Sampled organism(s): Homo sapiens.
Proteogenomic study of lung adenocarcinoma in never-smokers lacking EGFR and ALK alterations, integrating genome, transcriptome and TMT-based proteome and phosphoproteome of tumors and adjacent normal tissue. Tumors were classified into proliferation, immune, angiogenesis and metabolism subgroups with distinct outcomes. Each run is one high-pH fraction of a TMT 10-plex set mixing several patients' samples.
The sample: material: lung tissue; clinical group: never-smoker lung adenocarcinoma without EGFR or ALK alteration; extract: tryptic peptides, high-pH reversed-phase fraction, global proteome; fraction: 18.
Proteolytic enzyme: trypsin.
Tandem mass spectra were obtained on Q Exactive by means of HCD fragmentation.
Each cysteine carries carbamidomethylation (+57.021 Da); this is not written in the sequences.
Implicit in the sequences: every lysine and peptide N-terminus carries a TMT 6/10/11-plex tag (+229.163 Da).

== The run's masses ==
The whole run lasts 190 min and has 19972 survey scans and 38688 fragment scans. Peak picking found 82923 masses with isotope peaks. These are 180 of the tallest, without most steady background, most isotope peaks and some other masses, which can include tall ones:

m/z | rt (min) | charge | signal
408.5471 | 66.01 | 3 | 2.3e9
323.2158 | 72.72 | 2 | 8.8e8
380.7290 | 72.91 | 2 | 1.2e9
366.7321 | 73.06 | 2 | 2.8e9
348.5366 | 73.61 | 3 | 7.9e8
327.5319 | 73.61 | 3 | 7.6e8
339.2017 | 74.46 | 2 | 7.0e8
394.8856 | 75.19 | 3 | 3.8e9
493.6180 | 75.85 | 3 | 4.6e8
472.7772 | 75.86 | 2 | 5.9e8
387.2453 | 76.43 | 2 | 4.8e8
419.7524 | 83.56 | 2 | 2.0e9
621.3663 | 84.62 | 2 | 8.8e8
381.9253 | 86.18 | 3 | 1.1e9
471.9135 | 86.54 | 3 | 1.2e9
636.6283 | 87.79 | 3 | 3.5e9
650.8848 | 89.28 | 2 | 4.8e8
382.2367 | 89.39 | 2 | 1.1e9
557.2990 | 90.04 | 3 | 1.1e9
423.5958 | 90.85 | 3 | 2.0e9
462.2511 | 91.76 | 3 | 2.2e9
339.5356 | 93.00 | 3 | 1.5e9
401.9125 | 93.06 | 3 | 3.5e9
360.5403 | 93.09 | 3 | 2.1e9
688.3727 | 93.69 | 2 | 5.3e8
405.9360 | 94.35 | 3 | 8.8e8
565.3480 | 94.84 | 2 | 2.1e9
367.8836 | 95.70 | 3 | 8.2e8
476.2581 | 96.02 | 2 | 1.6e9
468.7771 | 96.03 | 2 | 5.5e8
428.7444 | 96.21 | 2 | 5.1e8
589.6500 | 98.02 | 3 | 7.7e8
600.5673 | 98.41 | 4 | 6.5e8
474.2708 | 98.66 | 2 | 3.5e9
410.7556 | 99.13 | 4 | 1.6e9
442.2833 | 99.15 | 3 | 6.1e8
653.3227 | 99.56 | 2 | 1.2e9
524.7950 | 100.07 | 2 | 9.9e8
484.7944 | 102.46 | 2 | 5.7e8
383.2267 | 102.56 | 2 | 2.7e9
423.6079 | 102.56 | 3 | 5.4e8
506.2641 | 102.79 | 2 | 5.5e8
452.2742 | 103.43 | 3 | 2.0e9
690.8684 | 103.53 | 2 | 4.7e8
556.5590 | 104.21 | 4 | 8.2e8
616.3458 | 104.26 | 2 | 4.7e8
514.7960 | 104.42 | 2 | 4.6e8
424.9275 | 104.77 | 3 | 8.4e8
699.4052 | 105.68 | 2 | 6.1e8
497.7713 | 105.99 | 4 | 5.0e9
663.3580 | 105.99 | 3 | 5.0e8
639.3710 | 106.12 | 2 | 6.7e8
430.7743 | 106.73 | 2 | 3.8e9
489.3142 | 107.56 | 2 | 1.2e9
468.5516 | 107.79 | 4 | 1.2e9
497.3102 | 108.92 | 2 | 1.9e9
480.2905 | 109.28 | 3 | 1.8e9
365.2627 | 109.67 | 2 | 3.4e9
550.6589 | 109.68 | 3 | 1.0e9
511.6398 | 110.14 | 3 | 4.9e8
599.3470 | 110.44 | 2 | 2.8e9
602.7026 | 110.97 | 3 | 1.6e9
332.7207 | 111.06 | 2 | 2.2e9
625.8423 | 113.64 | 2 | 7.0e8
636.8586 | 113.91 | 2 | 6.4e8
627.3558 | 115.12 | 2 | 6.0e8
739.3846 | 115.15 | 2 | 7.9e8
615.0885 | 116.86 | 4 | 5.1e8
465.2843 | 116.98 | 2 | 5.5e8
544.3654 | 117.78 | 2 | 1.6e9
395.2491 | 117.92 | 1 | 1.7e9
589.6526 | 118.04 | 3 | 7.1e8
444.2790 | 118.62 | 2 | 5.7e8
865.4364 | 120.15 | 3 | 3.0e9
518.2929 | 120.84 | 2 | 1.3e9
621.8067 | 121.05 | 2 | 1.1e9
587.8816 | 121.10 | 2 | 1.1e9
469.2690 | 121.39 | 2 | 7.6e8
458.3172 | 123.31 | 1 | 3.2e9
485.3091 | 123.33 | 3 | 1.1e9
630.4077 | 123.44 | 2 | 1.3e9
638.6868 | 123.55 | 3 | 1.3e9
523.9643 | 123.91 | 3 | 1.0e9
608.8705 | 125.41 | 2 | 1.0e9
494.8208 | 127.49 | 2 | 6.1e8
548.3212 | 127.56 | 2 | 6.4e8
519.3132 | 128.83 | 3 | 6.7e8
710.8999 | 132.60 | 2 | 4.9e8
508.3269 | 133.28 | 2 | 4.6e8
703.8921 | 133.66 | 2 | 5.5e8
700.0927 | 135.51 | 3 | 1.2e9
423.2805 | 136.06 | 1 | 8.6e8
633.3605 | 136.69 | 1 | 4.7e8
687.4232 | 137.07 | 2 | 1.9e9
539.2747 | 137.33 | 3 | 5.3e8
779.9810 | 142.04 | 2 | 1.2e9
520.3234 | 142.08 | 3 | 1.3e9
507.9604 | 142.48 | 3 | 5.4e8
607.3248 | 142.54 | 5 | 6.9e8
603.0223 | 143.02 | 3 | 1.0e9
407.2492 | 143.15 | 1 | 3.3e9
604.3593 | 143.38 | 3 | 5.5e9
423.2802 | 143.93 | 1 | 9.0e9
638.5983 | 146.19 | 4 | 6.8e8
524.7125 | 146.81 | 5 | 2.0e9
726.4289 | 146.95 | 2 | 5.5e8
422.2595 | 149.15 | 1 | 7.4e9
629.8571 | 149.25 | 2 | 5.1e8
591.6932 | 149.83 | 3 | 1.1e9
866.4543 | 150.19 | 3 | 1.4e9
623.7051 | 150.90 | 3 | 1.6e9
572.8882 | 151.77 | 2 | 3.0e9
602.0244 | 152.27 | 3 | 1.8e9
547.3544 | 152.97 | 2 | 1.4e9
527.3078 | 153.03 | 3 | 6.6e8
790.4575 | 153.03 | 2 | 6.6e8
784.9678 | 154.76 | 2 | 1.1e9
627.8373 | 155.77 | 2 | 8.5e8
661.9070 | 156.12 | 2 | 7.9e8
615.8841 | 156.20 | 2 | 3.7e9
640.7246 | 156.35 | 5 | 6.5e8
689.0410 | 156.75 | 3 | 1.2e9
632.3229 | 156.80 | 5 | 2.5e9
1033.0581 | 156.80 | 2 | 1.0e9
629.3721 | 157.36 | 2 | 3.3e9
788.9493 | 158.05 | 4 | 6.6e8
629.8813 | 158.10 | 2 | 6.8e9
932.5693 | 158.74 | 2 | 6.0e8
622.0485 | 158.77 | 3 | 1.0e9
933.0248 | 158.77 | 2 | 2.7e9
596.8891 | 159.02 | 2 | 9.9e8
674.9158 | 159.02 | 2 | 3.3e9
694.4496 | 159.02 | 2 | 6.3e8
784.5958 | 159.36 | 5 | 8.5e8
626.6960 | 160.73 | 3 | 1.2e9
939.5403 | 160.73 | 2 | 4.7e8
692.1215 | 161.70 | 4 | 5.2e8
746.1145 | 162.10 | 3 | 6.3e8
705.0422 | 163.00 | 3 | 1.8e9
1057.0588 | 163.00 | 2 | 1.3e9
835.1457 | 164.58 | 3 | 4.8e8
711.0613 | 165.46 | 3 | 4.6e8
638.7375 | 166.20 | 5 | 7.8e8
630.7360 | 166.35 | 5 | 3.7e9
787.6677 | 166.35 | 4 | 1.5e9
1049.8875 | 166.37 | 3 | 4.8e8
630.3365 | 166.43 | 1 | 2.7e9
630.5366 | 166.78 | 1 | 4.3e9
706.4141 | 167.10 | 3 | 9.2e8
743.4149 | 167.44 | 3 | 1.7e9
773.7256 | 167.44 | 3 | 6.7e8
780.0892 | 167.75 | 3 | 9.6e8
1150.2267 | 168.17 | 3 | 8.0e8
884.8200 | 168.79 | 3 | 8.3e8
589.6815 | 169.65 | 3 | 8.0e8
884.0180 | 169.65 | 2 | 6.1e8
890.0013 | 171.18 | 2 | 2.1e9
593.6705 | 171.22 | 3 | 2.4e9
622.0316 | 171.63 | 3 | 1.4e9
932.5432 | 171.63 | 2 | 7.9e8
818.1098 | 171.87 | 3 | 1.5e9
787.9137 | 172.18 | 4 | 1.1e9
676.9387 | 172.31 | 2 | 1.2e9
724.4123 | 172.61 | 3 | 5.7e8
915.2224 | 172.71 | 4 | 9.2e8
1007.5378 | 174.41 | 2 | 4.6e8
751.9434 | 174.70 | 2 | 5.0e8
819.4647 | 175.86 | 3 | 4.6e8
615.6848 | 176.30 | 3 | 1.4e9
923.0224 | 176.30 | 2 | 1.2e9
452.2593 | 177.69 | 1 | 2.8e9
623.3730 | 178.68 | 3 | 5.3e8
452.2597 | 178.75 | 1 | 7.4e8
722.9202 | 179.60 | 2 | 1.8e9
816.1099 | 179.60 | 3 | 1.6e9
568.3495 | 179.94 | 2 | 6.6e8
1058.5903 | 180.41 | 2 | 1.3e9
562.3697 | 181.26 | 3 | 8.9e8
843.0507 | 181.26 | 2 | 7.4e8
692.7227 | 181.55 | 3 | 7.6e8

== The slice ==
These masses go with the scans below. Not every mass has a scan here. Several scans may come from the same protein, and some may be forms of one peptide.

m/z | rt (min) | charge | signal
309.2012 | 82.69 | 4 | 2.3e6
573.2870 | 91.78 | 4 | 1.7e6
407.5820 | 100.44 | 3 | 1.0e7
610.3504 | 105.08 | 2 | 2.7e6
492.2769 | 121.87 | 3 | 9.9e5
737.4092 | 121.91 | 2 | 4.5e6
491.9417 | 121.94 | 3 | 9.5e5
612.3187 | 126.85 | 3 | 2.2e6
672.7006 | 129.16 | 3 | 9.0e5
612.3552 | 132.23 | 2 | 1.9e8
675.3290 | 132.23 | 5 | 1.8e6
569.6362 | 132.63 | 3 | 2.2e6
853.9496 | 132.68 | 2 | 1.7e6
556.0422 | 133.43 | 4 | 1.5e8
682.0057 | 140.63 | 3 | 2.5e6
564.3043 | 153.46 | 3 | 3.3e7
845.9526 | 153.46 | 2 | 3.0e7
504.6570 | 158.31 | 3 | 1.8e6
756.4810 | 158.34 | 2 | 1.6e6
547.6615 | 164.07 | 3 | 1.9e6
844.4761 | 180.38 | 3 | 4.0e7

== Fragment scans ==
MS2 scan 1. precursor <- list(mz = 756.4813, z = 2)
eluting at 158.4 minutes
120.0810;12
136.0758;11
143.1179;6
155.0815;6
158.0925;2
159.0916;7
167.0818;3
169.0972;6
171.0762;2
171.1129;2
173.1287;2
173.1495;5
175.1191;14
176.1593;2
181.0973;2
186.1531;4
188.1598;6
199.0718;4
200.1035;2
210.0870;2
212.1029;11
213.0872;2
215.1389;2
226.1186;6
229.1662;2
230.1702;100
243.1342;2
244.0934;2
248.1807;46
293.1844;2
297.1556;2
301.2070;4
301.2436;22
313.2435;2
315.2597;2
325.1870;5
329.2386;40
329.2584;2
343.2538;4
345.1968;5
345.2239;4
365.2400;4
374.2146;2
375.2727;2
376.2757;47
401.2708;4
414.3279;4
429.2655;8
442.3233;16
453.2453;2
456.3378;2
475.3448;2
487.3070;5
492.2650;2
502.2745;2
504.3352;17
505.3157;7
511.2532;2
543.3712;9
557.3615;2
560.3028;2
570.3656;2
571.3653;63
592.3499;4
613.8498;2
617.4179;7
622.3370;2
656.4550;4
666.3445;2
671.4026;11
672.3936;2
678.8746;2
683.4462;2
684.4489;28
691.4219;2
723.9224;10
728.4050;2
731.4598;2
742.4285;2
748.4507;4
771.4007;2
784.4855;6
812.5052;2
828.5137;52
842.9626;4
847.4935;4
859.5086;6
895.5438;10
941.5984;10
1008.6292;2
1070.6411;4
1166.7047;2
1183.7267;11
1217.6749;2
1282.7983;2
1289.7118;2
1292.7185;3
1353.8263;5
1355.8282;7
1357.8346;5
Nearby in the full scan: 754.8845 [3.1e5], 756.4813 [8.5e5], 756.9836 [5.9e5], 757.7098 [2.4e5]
Labelled peaks: 376.2757 = y1 +K, 504.3352 = y2 +Q, 617.4179 = y3 +I, 731.4598 = y4 +N, 828.5137 = y5 +P, 941.5984 = y6 +L, 1070.6411 = y7 +E, 1183.7267 = y8 +I, 329.2386 = b1 +V, 442.3233 = b2 +I, 571.3653 = b3 +E, 684.4489 = b4 +L, 895.5438 = b6 +PN, 1008.6292 = b7 +I, 487.3070 = y2-NH3, 1166.7047 = y8-NH3, 301.2436 = a1, 414.3279 = a2, 543.3712 = a3, 656.4550 = a4, 212.1029 = internal PN, 215.1389 = internal IE-CO, 243.1342 = internal IE, 325.1870 = internal LPN, 453.2453 = internal PNIQ, 230.1702 = tag ion
Possible peptides:
1. VIELPNIQK - firm

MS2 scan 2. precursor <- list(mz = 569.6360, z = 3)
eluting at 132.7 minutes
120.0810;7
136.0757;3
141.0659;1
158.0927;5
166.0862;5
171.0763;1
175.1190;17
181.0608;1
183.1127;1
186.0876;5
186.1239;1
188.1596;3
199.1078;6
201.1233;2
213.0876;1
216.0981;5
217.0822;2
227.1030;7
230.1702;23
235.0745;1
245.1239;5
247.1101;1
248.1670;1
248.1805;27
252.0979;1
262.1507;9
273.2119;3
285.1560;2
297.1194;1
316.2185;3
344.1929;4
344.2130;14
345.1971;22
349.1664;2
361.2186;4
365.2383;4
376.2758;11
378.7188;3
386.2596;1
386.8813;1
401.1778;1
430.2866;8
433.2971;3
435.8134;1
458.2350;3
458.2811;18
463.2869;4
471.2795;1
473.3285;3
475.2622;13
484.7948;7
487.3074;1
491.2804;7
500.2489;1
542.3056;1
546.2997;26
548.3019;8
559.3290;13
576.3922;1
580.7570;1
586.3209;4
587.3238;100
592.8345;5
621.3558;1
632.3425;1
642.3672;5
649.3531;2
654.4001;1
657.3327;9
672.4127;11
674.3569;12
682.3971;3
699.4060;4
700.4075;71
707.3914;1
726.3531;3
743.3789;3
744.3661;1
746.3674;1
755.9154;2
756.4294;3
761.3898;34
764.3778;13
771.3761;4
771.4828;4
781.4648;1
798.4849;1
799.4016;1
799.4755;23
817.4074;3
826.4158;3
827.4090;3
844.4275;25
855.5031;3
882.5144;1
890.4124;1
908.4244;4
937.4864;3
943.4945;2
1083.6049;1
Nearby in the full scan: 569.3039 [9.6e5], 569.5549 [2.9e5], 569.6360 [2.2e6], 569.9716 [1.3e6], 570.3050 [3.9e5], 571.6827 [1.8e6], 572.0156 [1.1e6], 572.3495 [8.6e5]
Labelled peaks: 175.1190 = y1 +R, 262.1507 = y2 +S, 361.2186 = y3 +V, 475.2622 = y4 +N, 546.2997 = y5 +A, 674.3569 = y6 +Q, 761.3898 = y7 +S, 908.4244 = y8 +M(+15.99), 345.1971 = b1 +D, 458.2811 = b2 +I, 587.3238 = b3 +E, 700.4075 = b4 +L, 799.4755 = b5 +V, 158.0927 = y1-NH3, 245.1239 = y2-NH3, 344.1929 = y3-NH3, 458.2350 = y4-NH3, 657.3327 = y6-NH3, 743.3789 = y7-H2O, 744.3661 = y7-NH3, 844.4275 = y8-CH4SO, 890.4124 = y8-H2O, 943.4945 = y9-CH4SO, 682.3971 = b4-H2O, 781.4648 = b5-H2O, 882.5144 = b6-CH4SO, 430.2866 = a2, 559.3290 = a3, 672.4127 = a4, 771.4828 = a5, 548.3019 = precursor-CH4SO+++, 186.0876 = internal AN, 216.0981 = internal SQ, 235.0745 = internal M(+15.99)S, 247.1101 = internal VM(+15.99), 285.1560 = internal ANV, 401.1778 = internal SQAN, 230.1702 = tag ion
Possible peptides:
1. DIELVM(+15.99)SQANVSR - firm

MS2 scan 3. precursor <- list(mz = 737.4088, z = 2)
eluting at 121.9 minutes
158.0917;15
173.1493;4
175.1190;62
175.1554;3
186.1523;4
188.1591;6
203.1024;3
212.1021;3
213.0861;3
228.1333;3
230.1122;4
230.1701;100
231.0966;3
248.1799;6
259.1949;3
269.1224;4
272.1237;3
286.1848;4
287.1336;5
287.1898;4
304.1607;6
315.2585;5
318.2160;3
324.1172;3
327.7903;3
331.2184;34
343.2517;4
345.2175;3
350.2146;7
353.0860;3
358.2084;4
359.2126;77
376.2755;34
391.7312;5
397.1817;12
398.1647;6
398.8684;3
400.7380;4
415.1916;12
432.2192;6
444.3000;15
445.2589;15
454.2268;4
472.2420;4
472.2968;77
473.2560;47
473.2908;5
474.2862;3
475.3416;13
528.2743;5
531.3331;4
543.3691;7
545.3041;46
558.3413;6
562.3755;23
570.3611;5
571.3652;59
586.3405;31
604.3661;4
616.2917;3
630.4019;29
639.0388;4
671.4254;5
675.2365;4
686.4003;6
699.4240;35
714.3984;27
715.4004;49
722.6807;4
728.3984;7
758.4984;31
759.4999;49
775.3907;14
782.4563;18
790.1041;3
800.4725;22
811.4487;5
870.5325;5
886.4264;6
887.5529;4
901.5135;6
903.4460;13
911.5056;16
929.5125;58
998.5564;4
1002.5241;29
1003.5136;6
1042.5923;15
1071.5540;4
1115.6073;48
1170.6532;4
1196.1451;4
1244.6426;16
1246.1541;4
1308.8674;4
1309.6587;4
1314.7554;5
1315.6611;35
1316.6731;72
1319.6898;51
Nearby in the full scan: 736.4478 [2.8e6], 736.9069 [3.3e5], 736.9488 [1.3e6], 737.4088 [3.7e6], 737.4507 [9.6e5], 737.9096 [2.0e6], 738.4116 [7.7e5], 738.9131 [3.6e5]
Labelled peaks: 175.1190 = y1 +R, 304.1607 = y2 +E, 432.2192 = y3 +Q, 545.3041 = y4 +I, 775.3907 = y6 +TE, 903.4460 = y7 +Q, 1002.5241 = y8 +V, 1115.6073 = y9 +L, 359.2126 = b1 +E, 472.2968 = b2 +L, 571.3652 = b3 +V, 699.4240 = b4 +Q, 800.4725 = b5 +T, 929.5125 = b6 +E, 1042.5923 = b7 +I, 1170.6532 = b8 +Q, 158.0917 = y1-NH3, 287.1336 = y2-NH3, 415.1916 = y3-NH3, 528.2743 = y4-NH3, 886.4264 = y7-NH3, 782.4563 = b5-H2O, 911.5056 = b6-H2O, 331.2184 = a1, 444.3000 = a2, 543.3691 = a3, 671.4254 = a4, 901.5135 = a6, 728.3984 = precursor-H2O++, 203.1024 = internal TE-CO, 212.1021 = internal QT-H2O, 213.0861 = internal TE-H2O, 228.1333 = internal VQ, 230.1122 = internal QT, 231.0966 = internal TE, 472.2420 = internal QTEI, 230.1701 = tag ion
Possible peptides:
1. ELVQTEIQER - firm
Probable co-eluting peptide: GGEIQPVSVK/2 at m/z 736.45, with 376.2755 = y1, 473.2560 = b3, 475.3416 = y2, 562.3755 = y3, 586.3405 = b4, 714.3984 = b5, 758.4984 = y5, 811.4487 = b6

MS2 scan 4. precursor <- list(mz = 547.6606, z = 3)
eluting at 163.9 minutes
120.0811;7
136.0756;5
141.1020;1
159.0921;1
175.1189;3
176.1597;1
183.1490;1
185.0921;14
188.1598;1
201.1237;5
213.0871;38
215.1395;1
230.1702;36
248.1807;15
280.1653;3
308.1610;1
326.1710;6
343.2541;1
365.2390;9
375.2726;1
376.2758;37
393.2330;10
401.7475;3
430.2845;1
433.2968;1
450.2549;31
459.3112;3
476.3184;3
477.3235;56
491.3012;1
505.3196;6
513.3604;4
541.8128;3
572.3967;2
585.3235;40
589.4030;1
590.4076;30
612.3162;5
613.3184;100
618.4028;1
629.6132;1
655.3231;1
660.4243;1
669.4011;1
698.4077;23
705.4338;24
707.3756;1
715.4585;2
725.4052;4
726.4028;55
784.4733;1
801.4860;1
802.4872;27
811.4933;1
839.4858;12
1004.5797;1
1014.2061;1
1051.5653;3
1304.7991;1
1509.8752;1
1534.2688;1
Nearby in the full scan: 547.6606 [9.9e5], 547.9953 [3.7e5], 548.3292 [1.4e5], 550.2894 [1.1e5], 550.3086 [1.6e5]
Labelled peaks: 376.2758 = y1 +K, 477.3235 = y2 +T, 590.4076 = y3 +I, 705.4338 = y4 +D, 802.4872 = y5 +P, 401.7475 = y5++, 393.2330 = b1 +Y, 450.2549 = b2 +G, 613.3184 = b3 +Y, 726.4028 = b4 +I, 839.4858 = b5 +L, 1051.5653 = b7 +PD, 459.3112 = y2-H2O, 572.3967 = y3-H2O, 784.4733 = y5-H2O, 365.2390 = a1, 585.3235 = a3, 698.4077 = a4, 811.4933 = a5, 185.0921 = internal PD-CO, 213.0871 = internal PD, 215.1395 = internal IT, 326.1710 = internal LPD, 136.0756 = imm(Y), 230.1702 = tag ion
Possible peptides:
1. YGYILPDITK - firm

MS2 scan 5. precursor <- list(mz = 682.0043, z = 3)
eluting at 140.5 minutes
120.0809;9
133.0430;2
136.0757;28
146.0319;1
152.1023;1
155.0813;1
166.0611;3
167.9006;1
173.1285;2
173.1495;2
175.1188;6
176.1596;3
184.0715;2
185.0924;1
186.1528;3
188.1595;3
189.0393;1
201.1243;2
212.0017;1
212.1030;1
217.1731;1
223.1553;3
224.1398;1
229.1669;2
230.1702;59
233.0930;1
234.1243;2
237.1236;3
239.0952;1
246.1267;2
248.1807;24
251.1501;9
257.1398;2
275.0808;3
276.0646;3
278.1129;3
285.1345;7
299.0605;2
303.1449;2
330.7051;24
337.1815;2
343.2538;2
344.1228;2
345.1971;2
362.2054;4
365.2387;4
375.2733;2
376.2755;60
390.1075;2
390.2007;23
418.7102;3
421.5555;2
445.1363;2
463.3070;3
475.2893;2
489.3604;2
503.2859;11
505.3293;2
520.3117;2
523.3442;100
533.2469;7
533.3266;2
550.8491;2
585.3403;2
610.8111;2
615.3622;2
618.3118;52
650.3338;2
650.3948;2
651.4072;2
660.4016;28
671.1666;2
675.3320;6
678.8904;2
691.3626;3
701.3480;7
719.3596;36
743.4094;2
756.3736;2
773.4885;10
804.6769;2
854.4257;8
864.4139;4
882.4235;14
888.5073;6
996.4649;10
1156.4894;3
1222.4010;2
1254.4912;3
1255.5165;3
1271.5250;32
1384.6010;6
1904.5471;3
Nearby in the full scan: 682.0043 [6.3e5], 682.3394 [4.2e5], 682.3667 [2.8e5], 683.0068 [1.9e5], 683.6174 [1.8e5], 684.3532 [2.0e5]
Labelled peaks: 376.2755 = y1 +K, 523.3442 = y2 +F, 660.4016 = y3 +H, 330.7051 = y3++, 773.4885 = y4 +L, 888.5073 = y5 +D, 390.2007 = b1 +C, 503.2859 = b2 +L, 618.3118 = b3 +D, 719.3596 = b4 +T, 882.4235 = b5 +Y, 996.4649 = b6 +N, 1156.4894 = b7 +C, 1271.5250 = b8 +D, 1384.6010 = b9 +L, 701.3480 = b4-H2O, 864.4139 = b5-H2O, 1254.4912 = b8-NH3, 362.2054 = a1, 475.2893 = a2, 691.3626 = a4, 854.4257 = a5, 223.1553 = internal LH-CO, 251.1501 = internal LH, 257.1398 = internal HF-CO, 275.0808 = internal NC, 276.0646 = internal CD, 278.1129 = internal YN, 285.1345 = internal HF, 390.1075 = internal NCD, 120.0809 = imm(F), 133.0430 = imm(C(cam)), 136.0757 = imm(Y), 230.1702 = tag ion
Possible peptides:
1. CLDTYNCDLHFK - firm

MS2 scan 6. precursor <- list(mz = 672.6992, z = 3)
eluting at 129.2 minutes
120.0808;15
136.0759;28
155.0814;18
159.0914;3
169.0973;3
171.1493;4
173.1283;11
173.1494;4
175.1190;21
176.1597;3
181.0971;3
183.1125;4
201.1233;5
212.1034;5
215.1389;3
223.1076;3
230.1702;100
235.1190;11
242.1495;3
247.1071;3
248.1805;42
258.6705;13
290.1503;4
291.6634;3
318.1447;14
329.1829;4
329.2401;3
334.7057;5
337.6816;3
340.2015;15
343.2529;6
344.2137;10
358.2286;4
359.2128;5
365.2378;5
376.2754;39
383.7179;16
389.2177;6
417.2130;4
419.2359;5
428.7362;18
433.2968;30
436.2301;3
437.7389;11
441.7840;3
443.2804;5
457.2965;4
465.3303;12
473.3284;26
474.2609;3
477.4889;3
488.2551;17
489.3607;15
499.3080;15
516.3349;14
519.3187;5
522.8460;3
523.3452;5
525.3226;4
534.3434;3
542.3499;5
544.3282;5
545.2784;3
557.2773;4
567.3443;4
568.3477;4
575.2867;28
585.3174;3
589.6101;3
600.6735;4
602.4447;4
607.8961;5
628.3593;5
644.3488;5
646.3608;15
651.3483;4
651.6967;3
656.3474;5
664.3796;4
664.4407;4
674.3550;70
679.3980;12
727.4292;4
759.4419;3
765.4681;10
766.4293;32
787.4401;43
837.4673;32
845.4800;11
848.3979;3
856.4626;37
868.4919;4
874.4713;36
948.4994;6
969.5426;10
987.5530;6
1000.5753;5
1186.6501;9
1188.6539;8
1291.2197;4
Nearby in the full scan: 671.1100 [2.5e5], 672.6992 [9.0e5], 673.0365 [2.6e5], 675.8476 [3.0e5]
Labelled peaks: 376.2754 = y1 +K, 433.2968 = y2 +G, 359.2128 = b1 +E, 488.2551 = b2 +E, 575.2867 = b3 +S, 674.3550 = b4 +V, 787.4401 = b5 +I, 874.4713 = b6 +S, 987.5530 = b7 +L, 1186.6501 = b9 +QA, 516.3349 = y3-CH4SO, 679.3980 = y4-CH4SO, 766.4293 = y5-CH4SO, 837.4673 = y6-CH4SO, 557.2773 = b3-H2O, 656.3474 = b4-H2O, 856.4626 = b6-H2O, 969.5426 = b7-H2O, 646.3608 = a4, 759.4419 = a5, 329.1829 = internal SLQ, 136.0759 = imm(Y), 230.1702 = tag ion
Possible peptides:
1. EESVISLQASYM(+15.99)GK - good

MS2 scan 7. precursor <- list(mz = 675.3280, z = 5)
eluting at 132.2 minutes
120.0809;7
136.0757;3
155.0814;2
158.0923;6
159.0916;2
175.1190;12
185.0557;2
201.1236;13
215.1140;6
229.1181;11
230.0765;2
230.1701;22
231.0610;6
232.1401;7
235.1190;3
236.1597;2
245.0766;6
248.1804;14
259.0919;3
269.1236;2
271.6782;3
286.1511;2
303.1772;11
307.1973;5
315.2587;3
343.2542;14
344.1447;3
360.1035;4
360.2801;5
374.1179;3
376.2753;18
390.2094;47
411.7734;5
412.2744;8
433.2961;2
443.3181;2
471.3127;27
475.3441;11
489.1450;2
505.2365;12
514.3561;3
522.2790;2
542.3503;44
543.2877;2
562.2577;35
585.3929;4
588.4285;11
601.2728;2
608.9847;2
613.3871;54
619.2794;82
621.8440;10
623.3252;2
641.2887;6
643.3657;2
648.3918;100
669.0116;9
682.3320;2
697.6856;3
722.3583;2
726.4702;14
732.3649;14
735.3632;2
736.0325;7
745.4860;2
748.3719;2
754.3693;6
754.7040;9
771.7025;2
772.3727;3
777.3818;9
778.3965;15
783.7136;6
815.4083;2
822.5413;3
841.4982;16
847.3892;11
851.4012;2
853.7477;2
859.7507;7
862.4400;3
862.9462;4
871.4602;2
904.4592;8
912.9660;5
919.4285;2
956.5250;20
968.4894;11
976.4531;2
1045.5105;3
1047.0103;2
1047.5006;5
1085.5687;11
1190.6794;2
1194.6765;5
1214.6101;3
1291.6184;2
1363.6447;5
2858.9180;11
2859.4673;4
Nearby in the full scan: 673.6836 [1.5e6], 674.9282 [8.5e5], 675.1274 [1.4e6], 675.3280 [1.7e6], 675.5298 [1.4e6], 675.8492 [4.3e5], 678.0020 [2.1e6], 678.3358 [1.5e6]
Labelled peaks: 175.1190 = y1 +R, 232.1401 = y2 +G, 303.1772 = y3 +A, 390.2094 = y4 +S, 505.2365 = y5 +D, 562.2577 = y6 +G, 619.2794 = y7 +G, 732.3649 = y8 +L, 847.3892 = y9 +D, 1047.5006 = y11 +SL, 343.2542 = b1 +L, 471.3127 = b2 +Q, 542.3503 = b3 +A, 613.3871 = b4 +A, 726.4702 = b5 +L, 841.4982 = b6 +D, 956.5250 = b7 +D, 1085.5687 = b8 +E, 1214.6101 = b9 +E, 778.3965 = b13++, 862.4400 = b15++ +PA, 158.0923 = y1-NH3, 215.1140 = y2-NH3, 286.1511 = y3-NH3, 601.2728 = y7-H2O, 315.2587 = a1, 443.3181 = a2, 514.3561 = a3, 585.3929 = a4, 201.1236 = internal SL, 229.1181 = internal LD, 230.0765 = internal GGD, 231.0610 = internal DD, 245.0766 = internal DE, 259.0919 = internal EE, 344.1447 = internal LDD, 360.1035 = internal DDE, 374.1179 = internal DEE, 489.1450 = internal DDEE, 230.1701 = tag ion, 862.9462 = b15++ M+1
Possible peptides:
1. LQAALDDEEAGGRPAMEP(+15.99)GNGSLDLGGDSAGR with an M+1 precursor - tentative
2. LQAALDDEEAGGRPAM(+15.99)EPGNGSLDLGGDSAGR with an M+1 precursor - tentative

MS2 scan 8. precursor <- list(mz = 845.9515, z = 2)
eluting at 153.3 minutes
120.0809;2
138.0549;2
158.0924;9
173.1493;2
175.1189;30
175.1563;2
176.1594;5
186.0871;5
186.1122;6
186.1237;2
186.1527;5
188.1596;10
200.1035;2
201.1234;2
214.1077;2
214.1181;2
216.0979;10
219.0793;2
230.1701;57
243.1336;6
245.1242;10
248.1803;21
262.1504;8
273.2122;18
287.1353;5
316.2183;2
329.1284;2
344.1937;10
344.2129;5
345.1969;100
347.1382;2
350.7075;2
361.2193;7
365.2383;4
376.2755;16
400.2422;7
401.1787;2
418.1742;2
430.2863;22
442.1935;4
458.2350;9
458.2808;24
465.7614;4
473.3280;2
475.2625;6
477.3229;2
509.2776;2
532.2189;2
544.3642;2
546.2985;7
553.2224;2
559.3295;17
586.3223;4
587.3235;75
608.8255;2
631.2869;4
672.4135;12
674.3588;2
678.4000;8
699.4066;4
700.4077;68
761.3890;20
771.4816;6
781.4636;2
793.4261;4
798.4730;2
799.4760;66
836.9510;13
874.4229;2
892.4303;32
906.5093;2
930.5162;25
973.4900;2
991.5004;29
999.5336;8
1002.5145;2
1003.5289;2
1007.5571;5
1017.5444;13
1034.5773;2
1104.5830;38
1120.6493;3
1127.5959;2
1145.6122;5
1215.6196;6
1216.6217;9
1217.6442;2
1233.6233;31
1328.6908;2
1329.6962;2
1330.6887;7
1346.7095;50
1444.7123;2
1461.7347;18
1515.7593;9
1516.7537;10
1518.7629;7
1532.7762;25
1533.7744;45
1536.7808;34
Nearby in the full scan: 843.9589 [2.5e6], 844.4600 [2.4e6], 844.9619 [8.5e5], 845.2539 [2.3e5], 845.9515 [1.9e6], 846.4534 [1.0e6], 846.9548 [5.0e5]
Against scan 2, this peptide measures about 16.00 Da lighter. Shared peaks include scan 2's b5, y1, y2, y3, y4, y5, y6 and y7. Shifted by that mass: scan 2's y8 to 892.4303.
Labelled peaks: 175.1189 = y1 +R, 262.1504 = y2 +S, 361.2193 = y3 +V, 475.2625 = y4 +N, 546.2985 = y5 +A, 674.3588 = y6 +Q, 761.3890 = y7 +S, 892.4303 = y8 +M, 991.5004 = y9 +V, 1104.5830 = y10 +L, 1233.6233 = y11 +E, 1346.7095 = y12 +I, 345.1969 = b1 +D, 458.2808 = b2 +I, 587.3235 = b3 +E, 700.4077 = b4 +L, 799.4760 = b5 +V, 930.5162 = b6 +M, 1017.5444 = b7 +S, 1145.6122 = b8 +Q, 1330.6887 = b10 +AN, 158.0924 = y1-NH3, 245.1242 = y2-NH3, 344.1937 = y3-NH3, 458.2350 = y4-NH3, 874.4229 = y8-H2O, 973.4900 = y9-H2O, 1215.6196 = y11-H2O, 1328.6908 = y12-H2O, 781.4636 = b5-H2O, 999.5336 = b7-H2O, 1127.5959 = b8-H2O, 430.2863 = a2, 559.3295 = a3, 672.4135 = a4, 771.4816 = a5, 836.9510 = precursor-H2O++, 186.0871 = internal AN, 186.1237 = internal NV-CO, 200.1035 = internal QA, 214.1181 = internal NV, 216.0979 = internal SQ, 219.0793 = internal MS, 243.1336 = internal IE, 287.1353 = internal SQA, 329.1284 = internal MSQ-H2O, 347.1382 = internal MSQ, 401.1787 = internal SQAN, 418.1742 = internal MSQA, 230.1701 = tag ion, 1216.6217 = y11-H2O M+1, 1329.6962 = y12-H2O M+1
Possible peptides:
1. DIELVMSQANVSR - firm

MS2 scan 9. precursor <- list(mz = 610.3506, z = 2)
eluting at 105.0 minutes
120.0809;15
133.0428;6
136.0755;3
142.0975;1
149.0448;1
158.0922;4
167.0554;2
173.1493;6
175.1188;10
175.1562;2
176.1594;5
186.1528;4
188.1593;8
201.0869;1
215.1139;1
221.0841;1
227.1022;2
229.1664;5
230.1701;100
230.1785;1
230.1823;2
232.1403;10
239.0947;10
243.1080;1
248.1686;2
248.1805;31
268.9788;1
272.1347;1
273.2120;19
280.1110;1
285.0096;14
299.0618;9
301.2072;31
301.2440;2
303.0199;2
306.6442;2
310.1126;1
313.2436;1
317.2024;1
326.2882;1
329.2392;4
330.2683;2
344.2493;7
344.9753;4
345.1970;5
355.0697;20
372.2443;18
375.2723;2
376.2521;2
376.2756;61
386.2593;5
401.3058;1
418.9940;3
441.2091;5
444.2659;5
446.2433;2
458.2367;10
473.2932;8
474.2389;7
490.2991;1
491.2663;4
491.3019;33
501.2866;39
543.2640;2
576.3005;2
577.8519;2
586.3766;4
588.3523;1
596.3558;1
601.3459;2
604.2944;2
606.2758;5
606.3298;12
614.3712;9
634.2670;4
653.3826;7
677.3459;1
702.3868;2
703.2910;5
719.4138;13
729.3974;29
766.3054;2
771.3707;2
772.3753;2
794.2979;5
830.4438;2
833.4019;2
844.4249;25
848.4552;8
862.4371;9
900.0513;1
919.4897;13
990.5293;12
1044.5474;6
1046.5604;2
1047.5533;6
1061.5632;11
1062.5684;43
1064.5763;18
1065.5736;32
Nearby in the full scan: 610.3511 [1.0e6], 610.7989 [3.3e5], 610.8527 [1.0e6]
Labelled peaks: 376.2756 = y1 +K, 491.3019 = y2 +D, 606.3298 = y3 +D, 719.4138 = y4 +I, 848.4552 = y5 +E, 919.4897 = y6 +A, 301.2072 = b1 +A, 372.2443 = b2 +A, 501.2866 = b3 +E, 614.3712 = b4 +I, 729.3974 = b5 +D, 844.4249 = b6 +D, 702.3868 = y4-NH3, 830.4438 = y5-H2O, 596.3558 = b4-H2O, 273.2120 = a1, 344.2493 = a2, 473.2932 = a3, 586.3766 = a4, 601.3459 = precursor-H2O++, 230.1701 = tag ion
Possible peptides:
1. AAEIDDK - firm
Probable co-eluting peptide: DECCFDANQPEGR/3 at m/z 609.59, with 175.1188 = y1, 232.1403 = y2, 458.2367 = y4, 474.2389 = b2, 634.2670 = b3, 771.3707 = y7, 794.2979 = b4

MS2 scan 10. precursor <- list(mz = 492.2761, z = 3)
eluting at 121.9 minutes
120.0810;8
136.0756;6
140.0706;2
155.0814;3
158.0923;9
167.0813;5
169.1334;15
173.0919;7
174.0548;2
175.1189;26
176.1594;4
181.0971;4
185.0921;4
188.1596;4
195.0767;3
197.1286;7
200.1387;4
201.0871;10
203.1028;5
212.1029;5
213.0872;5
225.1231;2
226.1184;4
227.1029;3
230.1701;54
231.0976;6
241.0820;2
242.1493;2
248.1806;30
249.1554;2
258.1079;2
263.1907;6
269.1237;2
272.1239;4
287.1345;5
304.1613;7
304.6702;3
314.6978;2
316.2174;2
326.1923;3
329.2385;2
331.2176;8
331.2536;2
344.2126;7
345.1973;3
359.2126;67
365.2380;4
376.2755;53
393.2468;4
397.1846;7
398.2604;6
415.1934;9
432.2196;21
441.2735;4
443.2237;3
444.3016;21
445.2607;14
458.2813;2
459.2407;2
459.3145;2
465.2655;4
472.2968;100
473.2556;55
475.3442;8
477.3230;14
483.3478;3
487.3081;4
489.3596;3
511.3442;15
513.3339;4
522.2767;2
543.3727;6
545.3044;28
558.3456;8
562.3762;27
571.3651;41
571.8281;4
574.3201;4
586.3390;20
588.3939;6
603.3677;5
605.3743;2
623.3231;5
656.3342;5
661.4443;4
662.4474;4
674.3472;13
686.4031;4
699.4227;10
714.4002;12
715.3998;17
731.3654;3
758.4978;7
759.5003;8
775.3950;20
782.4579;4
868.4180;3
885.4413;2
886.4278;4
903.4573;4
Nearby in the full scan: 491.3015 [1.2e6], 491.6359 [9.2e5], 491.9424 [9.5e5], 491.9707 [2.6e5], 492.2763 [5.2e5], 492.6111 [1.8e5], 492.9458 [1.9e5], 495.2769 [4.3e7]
Labelled peaks: 175.1189 = y1 +R, 304.1613 = y2 +E, 432.2196 = y3 +Q, 545.3044 = y4 +I, 674.3472 = y5 +E, 775.3950 = y6 +T, 903.4573 = y7 +Q, 359.2126 = b1 +E, 472.2968 = b2 +L, 571.3651 = b3 +V, 699.4227 = b4 +Q, 158.0923 = y1-NH3, 287.1345 = y2-NH3, 415.1934 = y3-NH3, 656.3342 = y5-H2O, 885.4413 = y7-H2O, 886.4278 = y7-NH3, 443.2237 = y7-H2O++, 782.4579 = b5-H2O, 331.2176 = a1, 444.3016 = a2, 543.3727 = a3, 203.1028 = internal TE-CO, 213.0872 = internal TE-H2O, 231.0976 = internal TE, 242.1493 = internal IQ, 258.1079 = internal QE, 230.1701 = tag ion
Possible peptides:
1. ELVQTEIQER with an M+1 precursor - firm

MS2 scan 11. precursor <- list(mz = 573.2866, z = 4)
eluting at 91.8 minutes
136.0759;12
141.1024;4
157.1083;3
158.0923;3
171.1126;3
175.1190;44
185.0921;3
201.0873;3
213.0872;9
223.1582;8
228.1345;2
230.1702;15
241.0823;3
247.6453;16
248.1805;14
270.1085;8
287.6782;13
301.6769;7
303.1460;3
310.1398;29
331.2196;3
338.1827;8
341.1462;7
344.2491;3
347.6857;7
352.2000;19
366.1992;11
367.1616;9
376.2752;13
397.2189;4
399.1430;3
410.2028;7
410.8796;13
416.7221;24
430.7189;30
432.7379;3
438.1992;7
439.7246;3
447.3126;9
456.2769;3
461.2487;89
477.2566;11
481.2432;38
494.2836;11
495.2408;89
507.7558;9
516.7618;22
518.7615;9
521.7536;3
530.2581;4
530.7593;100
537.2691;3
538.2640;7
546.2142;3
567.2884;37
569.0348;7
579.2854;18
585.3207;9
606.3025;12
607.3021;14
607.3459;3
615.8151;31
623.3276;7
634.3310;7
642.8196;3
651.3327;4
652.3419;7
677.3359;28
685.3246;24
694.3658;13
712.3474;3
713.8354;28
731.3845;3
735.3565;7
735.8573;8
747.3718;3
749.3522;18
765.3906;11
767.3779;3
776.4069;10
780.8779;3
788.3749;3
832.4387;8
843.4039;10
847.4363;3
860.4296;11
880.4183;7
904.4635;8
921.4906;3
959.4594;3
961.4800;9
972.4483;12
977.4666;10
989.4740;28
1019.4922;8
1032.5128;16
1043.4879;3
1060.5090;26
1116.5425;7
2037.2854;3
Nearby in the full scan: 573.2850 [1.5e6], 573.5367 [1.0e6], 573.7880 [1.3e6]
Labelled peaks: 175.1190 = y1 +R, 331.2196 = y2 +R, 494.2836 = y3 +Y, 247.6453 = y3++, 623.3276 = y4 +E, 694.3658 = y5 +A, 347.6857 = y5++, 397.2189 = y6++ +V, 432.7379 = y7++ +A, 921.4906 = y8 +G, 461.2487 = y8++, 518.7615 = y9++ +D, 567.2884 = y10++ +P, 615.8151 = y11++ +P, 410.8796 = y11+++, 651.3327 = y12++ +A, 301.6769 = b3++ +RSE, 731.3845 = b4 +E, 366.1992 = b4++, 860.4296 = b5 +E, 430.7189 = b5++, 989.4740 = b6 +E, 495.2408 = b6++, 1060.5090 = b7 +A, 530.7593 = b7++, 579.2854 = b8++ +P, 685.3246 = b10++ +PD, 713.8354 = b11++ +G, 749.3522 = b12++ +A, 157.1083 = y1-H2O, 158.0923 = y1-NH3, 477.2566 = y3-NH3, 606.3025 = y4-NH3, 677.3359 = y5-NH3, 776.4069 = y6-NH3, 847.4363 = y7-NH3, 904.4635 = y8-NH3, 1019.4922 = y9-NH3, 1116.5425 = y10-NH3, 607.3021 = y11-NH3++, 642.8196 = y12-NH3++, 456.2769 = b2-NH3, 585.3207 = b3-NH3, 843.4039 = b5-NH3, 972.4483 = b6-NH3, 1043.4879 = b7-NH3, 521.7536 = b7-H2O++, 832.4387 = a5, 961.4800 = a6, 1032.5128 = a7, 569.0348 = precursor-NH3++++, 171.1126 = internal AV, 185.0921 = internal PD-CO, 201.0873 = internal EA, 213.0872 = internal PD, 228.1345 = internal GAV, 270.1085 = internal PDG, 310.1398 = internal PPD, 341.1462 = internal PDGA, 367.1616 = internal PPDG, 438.1992 = internal PPDGA, 537.2691 = internal PPDGAV, 136.0759 = imm(Y), 230.1702 = tag ion
Possible peptides:
1. RSEEEEAPPDGAVAEYRR - firm

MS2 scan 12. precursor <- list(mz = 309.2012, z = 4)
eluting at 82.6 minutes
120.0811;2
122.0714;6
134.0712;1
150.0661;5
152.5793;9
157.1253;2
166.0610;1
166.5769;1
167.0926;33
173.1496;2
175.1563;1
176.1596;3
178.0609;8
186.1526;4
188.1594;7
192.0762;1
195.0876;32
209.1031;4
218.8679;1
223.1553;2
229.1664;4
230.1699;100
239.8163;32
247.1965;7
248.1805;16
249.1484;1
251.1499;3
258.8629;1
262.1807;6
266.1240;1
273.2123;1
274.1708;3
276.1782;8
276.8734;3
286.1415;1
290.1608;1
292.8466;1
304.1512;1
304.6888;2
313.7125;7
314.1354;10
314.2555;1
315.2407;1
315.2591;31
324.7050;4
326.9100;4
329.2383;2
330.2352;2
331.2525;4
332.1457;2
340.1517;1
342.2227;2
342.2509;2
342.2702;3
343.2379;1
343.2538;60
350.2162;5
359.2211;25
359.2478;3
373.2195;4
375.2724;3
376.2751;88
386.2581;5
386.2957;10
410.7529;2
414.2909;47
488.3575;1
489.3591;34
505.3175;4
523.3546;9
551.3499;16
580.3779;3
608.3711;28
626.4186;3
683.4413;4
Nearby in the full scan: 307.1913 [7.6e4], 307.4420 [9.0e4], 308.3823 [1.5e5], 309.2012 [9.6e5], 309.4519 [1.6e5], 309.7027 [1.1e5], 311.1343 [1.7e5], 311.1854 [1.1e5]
Labelled peaks: 376.2751 = y1 +K, 489.3591 = y2 +L, 626.4186 = y3 +H, 313.7125 = y3++, 683.4413 = y4 +G, 342.2227 = y4++, 410.7529 = y5++ +H, 274.1708 = y5+++, 343.2538 = b1 +L, 414.2909 = b2 +A, 551.3499 = b3 +H, 276.1782 = b3++, 608.3711 = b4 +G, 304.6888 = b4++, 373.2195 = b5++ +H, 249.1484 = b5+++, 359.2478 = y1-NH3, 315.2591 = a1, 386.2957 = a2, 523.3546 = a3, 580.3779 = a4, 167.0926 = internal HG-CO, 195.0876 = internal HG, 209.1031 = internal AH, 223.1553 = internal HL-CO, 251.1499 = internal HL, 266.1240 = internal AHG, 332.1457 = internal HGH, 230.1699 = tag ion
Possible peptides:
1. LAHGHLK - firm

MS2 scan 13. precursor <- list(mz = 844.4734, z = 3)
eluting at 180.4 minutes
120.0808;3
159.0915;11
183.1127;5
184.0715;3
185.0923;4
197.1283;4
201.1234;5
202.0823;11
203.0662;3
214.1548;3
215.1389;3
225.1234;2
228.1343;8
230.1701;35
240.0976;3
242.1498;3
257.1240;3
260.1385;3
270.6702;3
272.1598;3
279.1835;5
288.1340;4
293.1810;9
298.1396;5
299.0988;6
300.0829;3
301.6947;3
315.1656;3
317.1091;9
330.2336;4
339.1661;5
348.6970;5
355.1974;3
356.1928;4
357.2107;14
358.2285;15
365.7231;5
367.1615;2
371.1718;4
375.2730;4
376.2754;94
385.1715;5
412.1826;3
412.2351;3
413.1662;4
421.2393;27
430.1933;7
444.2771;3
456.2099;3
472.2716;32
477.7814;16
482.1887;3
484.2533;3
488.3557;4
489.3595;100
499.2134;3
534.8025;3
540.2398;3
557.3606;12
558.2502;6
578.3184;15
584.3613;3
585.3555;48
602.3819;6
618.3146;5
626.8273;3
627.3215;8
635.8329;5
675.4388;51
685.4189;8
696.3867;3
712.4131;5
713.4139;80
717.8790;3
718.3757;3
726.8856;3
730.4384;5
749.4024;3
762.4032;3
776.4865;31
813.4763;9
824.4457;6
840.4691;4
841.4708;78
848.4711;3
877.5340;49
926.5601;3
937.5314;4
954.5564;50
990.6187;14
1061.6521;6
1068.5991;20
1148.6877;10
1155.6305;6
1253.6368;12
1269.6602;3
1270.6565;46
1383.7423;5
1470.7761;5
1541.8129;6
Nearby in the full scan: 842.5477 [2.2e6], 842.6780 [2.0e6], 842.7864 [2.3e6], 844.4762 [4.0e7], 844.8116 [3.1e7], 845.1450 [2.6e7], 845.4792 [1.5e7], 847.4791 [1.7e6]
Labelled peaks: 376.2754 = y1 +K, 489.3595 = y2 +L, 675.4388 = y3 +W, 776.4865 = y4 +T, 877.5340 = y5 +T, 990.6187 = y6 +I, 1061.6521 = y7 +A, 1148.6877 = y8 +S, 358.2285 = b1 +Q, 472.2716 = b2 +N, 585.3555 = b3 +L, 713.4139 = b4 +Q, 841.4708 = b5 +Q, 954.5564 = b6 +L, 1068.5991 = b7 +N, 1155.6305 = b8 +S, 1270.6565 = b9 +D, 1383.7423 = b10 +I, 1470.7761 = b11 +S, 1541.8129 = b12 +A, 696.3867 = b4-NH3, 824.4457 = b5-NH3, 937.5314 = b6-NH3, 1253.6368 = b9-NH3, 330.2336 = a1, 444.2771 = a2, 557.3606 = a3, 685.4189 = a4, 813.4763 = a5, 926.5601 = a6, 183.1127 = internal IS-H2O, 184.0715 = internal NS-H2O, 197.1283 = internal IT-H2O, 201.1234 = internal IS, 202.0823 = internal NS, 203.0662 = internal SD, 214.1548 = internal LQ-CO, 215.1389 = internal IT, 228.1343 = internal NL, 242.1498 = internal LQ, 257.1240 = internal QQ, 260.1385 = internal TW-CO, 272.1598 = internal ISA, 288.1340 = internal TW, 299.0988 = internal NSD-H2O, 315.1656 = internal LNS, 317.1091 = internal NSD, 356.1928 = internal NLQ, 430.1933 = internal LNSD, 484.2533 = internal NLQQ, 159.0915 = imm(W), 230.1701 = tag ion
Possible peptides:
1. QNLQQLNSDISAITTWLK - good

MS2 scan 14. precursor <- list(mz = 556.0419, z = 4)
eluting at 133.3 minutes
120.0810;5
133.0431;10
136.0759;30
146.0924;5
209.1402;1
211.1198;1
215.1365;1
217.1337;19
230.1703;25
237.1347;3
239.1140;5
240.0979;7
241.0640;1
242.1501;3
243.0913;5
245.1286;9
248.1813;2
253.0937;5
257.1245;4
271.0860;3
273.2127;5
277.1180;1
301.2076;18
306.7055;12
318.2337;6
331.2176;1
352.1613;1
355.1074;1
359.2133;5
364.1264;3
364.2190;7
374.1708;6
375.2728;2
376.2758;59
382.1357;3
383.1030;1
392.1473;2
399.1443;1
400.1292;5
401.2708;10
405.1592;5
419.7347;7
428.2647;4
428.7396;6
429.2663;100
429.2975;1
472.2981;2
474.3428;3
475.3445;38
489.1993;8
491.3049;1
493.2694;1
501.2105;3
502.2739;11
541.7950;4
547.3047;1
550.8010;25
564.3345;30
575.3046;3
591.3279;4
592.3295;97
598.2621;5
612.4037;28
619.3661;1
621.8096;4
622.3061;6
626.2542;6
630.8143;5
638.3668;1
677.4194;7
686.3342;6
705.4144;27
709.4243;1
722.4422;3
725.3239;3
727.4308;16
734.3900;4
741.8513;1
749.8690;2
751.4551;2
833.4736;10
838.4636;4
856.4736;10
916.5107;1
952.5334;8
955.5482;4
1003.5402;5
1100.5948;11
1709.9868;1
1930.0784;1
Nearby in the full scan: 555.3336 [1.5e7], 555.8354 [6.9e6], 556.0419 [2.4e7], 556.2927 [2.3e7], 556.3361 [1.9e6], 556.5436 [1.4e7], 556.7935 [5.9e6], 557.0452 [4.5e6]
Labelled peaks: none
Possible peptides: not identified

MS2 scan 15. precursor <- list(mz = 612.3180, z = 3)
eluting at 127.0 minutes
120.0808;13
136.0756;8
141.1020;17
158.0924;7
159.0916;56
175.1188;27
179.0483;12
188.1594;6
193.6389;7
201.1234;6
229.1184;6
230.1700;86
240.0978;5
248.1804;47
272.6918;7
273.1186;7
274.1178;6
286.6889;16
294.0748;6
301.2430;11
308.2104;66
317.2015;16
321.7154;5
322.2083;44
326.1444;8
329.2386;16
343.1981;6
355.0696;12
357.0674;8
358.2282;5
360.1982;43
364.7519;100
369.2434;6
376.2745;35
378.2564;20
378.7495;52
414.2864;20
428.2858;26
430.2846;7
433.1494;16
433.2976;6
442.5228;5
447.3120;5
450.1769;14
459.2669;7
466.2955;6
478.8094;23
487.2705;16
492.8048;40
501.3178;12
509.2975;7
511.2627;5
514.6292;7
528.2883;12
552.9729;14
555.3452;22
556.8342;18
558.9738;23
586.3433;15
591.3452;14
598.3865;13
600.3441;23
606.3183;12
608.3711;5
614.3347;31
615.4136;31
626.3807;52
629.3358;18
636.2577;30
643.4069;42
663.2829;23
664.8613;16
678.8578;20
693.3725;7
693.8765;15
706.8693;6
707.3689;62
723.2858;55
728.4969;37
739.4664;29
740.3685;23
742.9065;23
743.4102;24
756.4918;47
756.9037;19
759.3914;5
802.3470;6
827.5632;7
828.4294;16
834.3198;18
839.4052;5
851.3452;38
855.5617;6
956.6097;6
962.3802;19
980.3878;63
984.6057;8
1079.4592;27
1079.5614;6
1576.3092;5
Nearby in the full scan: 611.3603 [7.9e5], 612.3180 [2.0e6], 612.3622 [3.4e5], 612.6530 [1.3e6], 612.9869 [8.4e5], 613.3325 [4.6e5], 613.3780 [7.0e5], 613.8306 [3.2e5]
Labelled peaks: 179.0483 = y1 +C, 294.0748 = y2 +D, 450.1769 = y3 +R, 636.2577 = y4 +W, 723.2858 = y5 +S, 851.3452 = y6 +Q, 980.3878 = y7 +E, 1079.4592 = y8 +V, 193.6389 = b1++ +R, 286.6889 = b3++ +VS, 643.4069 = b4 +A, 322.2083 = b4++, 756.4918 = b5 +I, 378.7495 = b5++, 855.5617 = b6 +V, 428.2858 = b6++, 984.6057 = b7 +E, 492.8048 = b7++, 556.8342 = b8++ +Q, 600.3441 = b9++ +S, 433.1494 = y3-NH3, 834.3198 = y6-NH3, 962.3802 = y7-H2O, 555.3452 = b3-NH3, 626.3807 = b4-NH3, 739.4664 = b5-NH3, 591.3452 = b9-H2O++, 615.4136 = a4, 728.4969 = a5, 827.5632 = a6, 956.6097 = a7, 606.3183 = precursor-H2O+++, 159.0916 = imm(W), 230.1700 = tag ion
Possible peptides:
1. RVSAIVEQSWRDC - firm

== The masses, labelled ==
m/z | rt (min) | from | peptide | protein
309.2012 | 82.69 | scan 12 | LAHGHLK | SYNE2
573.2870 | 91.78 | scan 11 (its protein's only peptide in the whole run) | RSEEEEAPPDGAVAEYRR | CWC27 (rests on one peptide)
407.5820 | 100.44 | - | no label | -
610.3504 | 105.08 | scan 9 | AAEIDDK | SYNE2
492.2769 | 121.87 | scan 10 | ELVQTEIQER with an M+1 precursor | SYNE2
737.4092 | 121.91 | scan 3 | ELVQTEIQER | SYNE2
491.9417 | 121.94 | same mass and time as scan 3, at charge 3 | ELVQTEIQER | SYNE2
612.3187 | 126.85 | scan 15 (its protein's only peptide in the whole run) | RVSAIVEQSWRDC | UBE2A (rests on one peptide)
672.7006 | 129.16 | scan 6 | EESVISLQASYM(+15.99)GK | SYNE2
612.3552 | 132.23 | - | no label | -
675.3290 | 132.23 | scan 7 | LQAALDDEEAGGRPAMEP(+15.99)GNGSLDLGGDSAGR with an M+1 precursor (site uncertain) | HNRNPU
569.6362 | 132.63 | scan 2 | DIELVM(+15.99)SQANVSR | NACA
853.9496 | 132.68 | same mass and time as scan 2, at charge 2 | DIELVM(+15.99)SQANVSR | NACA
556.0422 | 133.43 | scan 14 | no label | -
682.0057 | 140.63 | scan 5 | CLDTYNCDLHFK | HNRNPU
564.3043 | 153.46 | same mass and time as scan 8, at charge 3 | DIELVMSQANVSR | NACA
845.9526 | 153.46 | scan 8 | DIELVMSQANVSR | NACA
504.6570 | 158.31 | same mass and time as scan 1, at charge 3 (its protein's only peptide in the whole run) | VIELPNIQK | USP11 (rests on one peptide)
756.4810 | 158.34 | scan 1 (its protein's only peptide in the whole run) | VIELPNIQK | USP11 (rests on one peptide)
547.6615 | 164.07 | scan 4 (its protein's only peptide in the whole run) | YGYILPDITK | MRPL15 (rests on one peptide)
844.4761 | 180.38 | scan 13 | QNLQQLNSDISAITTWLK | SYNE2

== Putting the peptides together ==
- Scans 3, 6, 9, 10, 12 and 13: 5 peptides of Nesprin-2 (SYNE2, Q8WXH0). These scans cover residues 1554-1567, 3576-3585, 4758-4764, 5989-5995 and 6551-6568 of its 6885 residues.
- Scans 5 and 7: 2 peptides of Heterogeneous nuclear ribonucleoprotein U (HNRNPU, Q00839). These scans cover residues 38-69 and 289-300 of its 825 residues.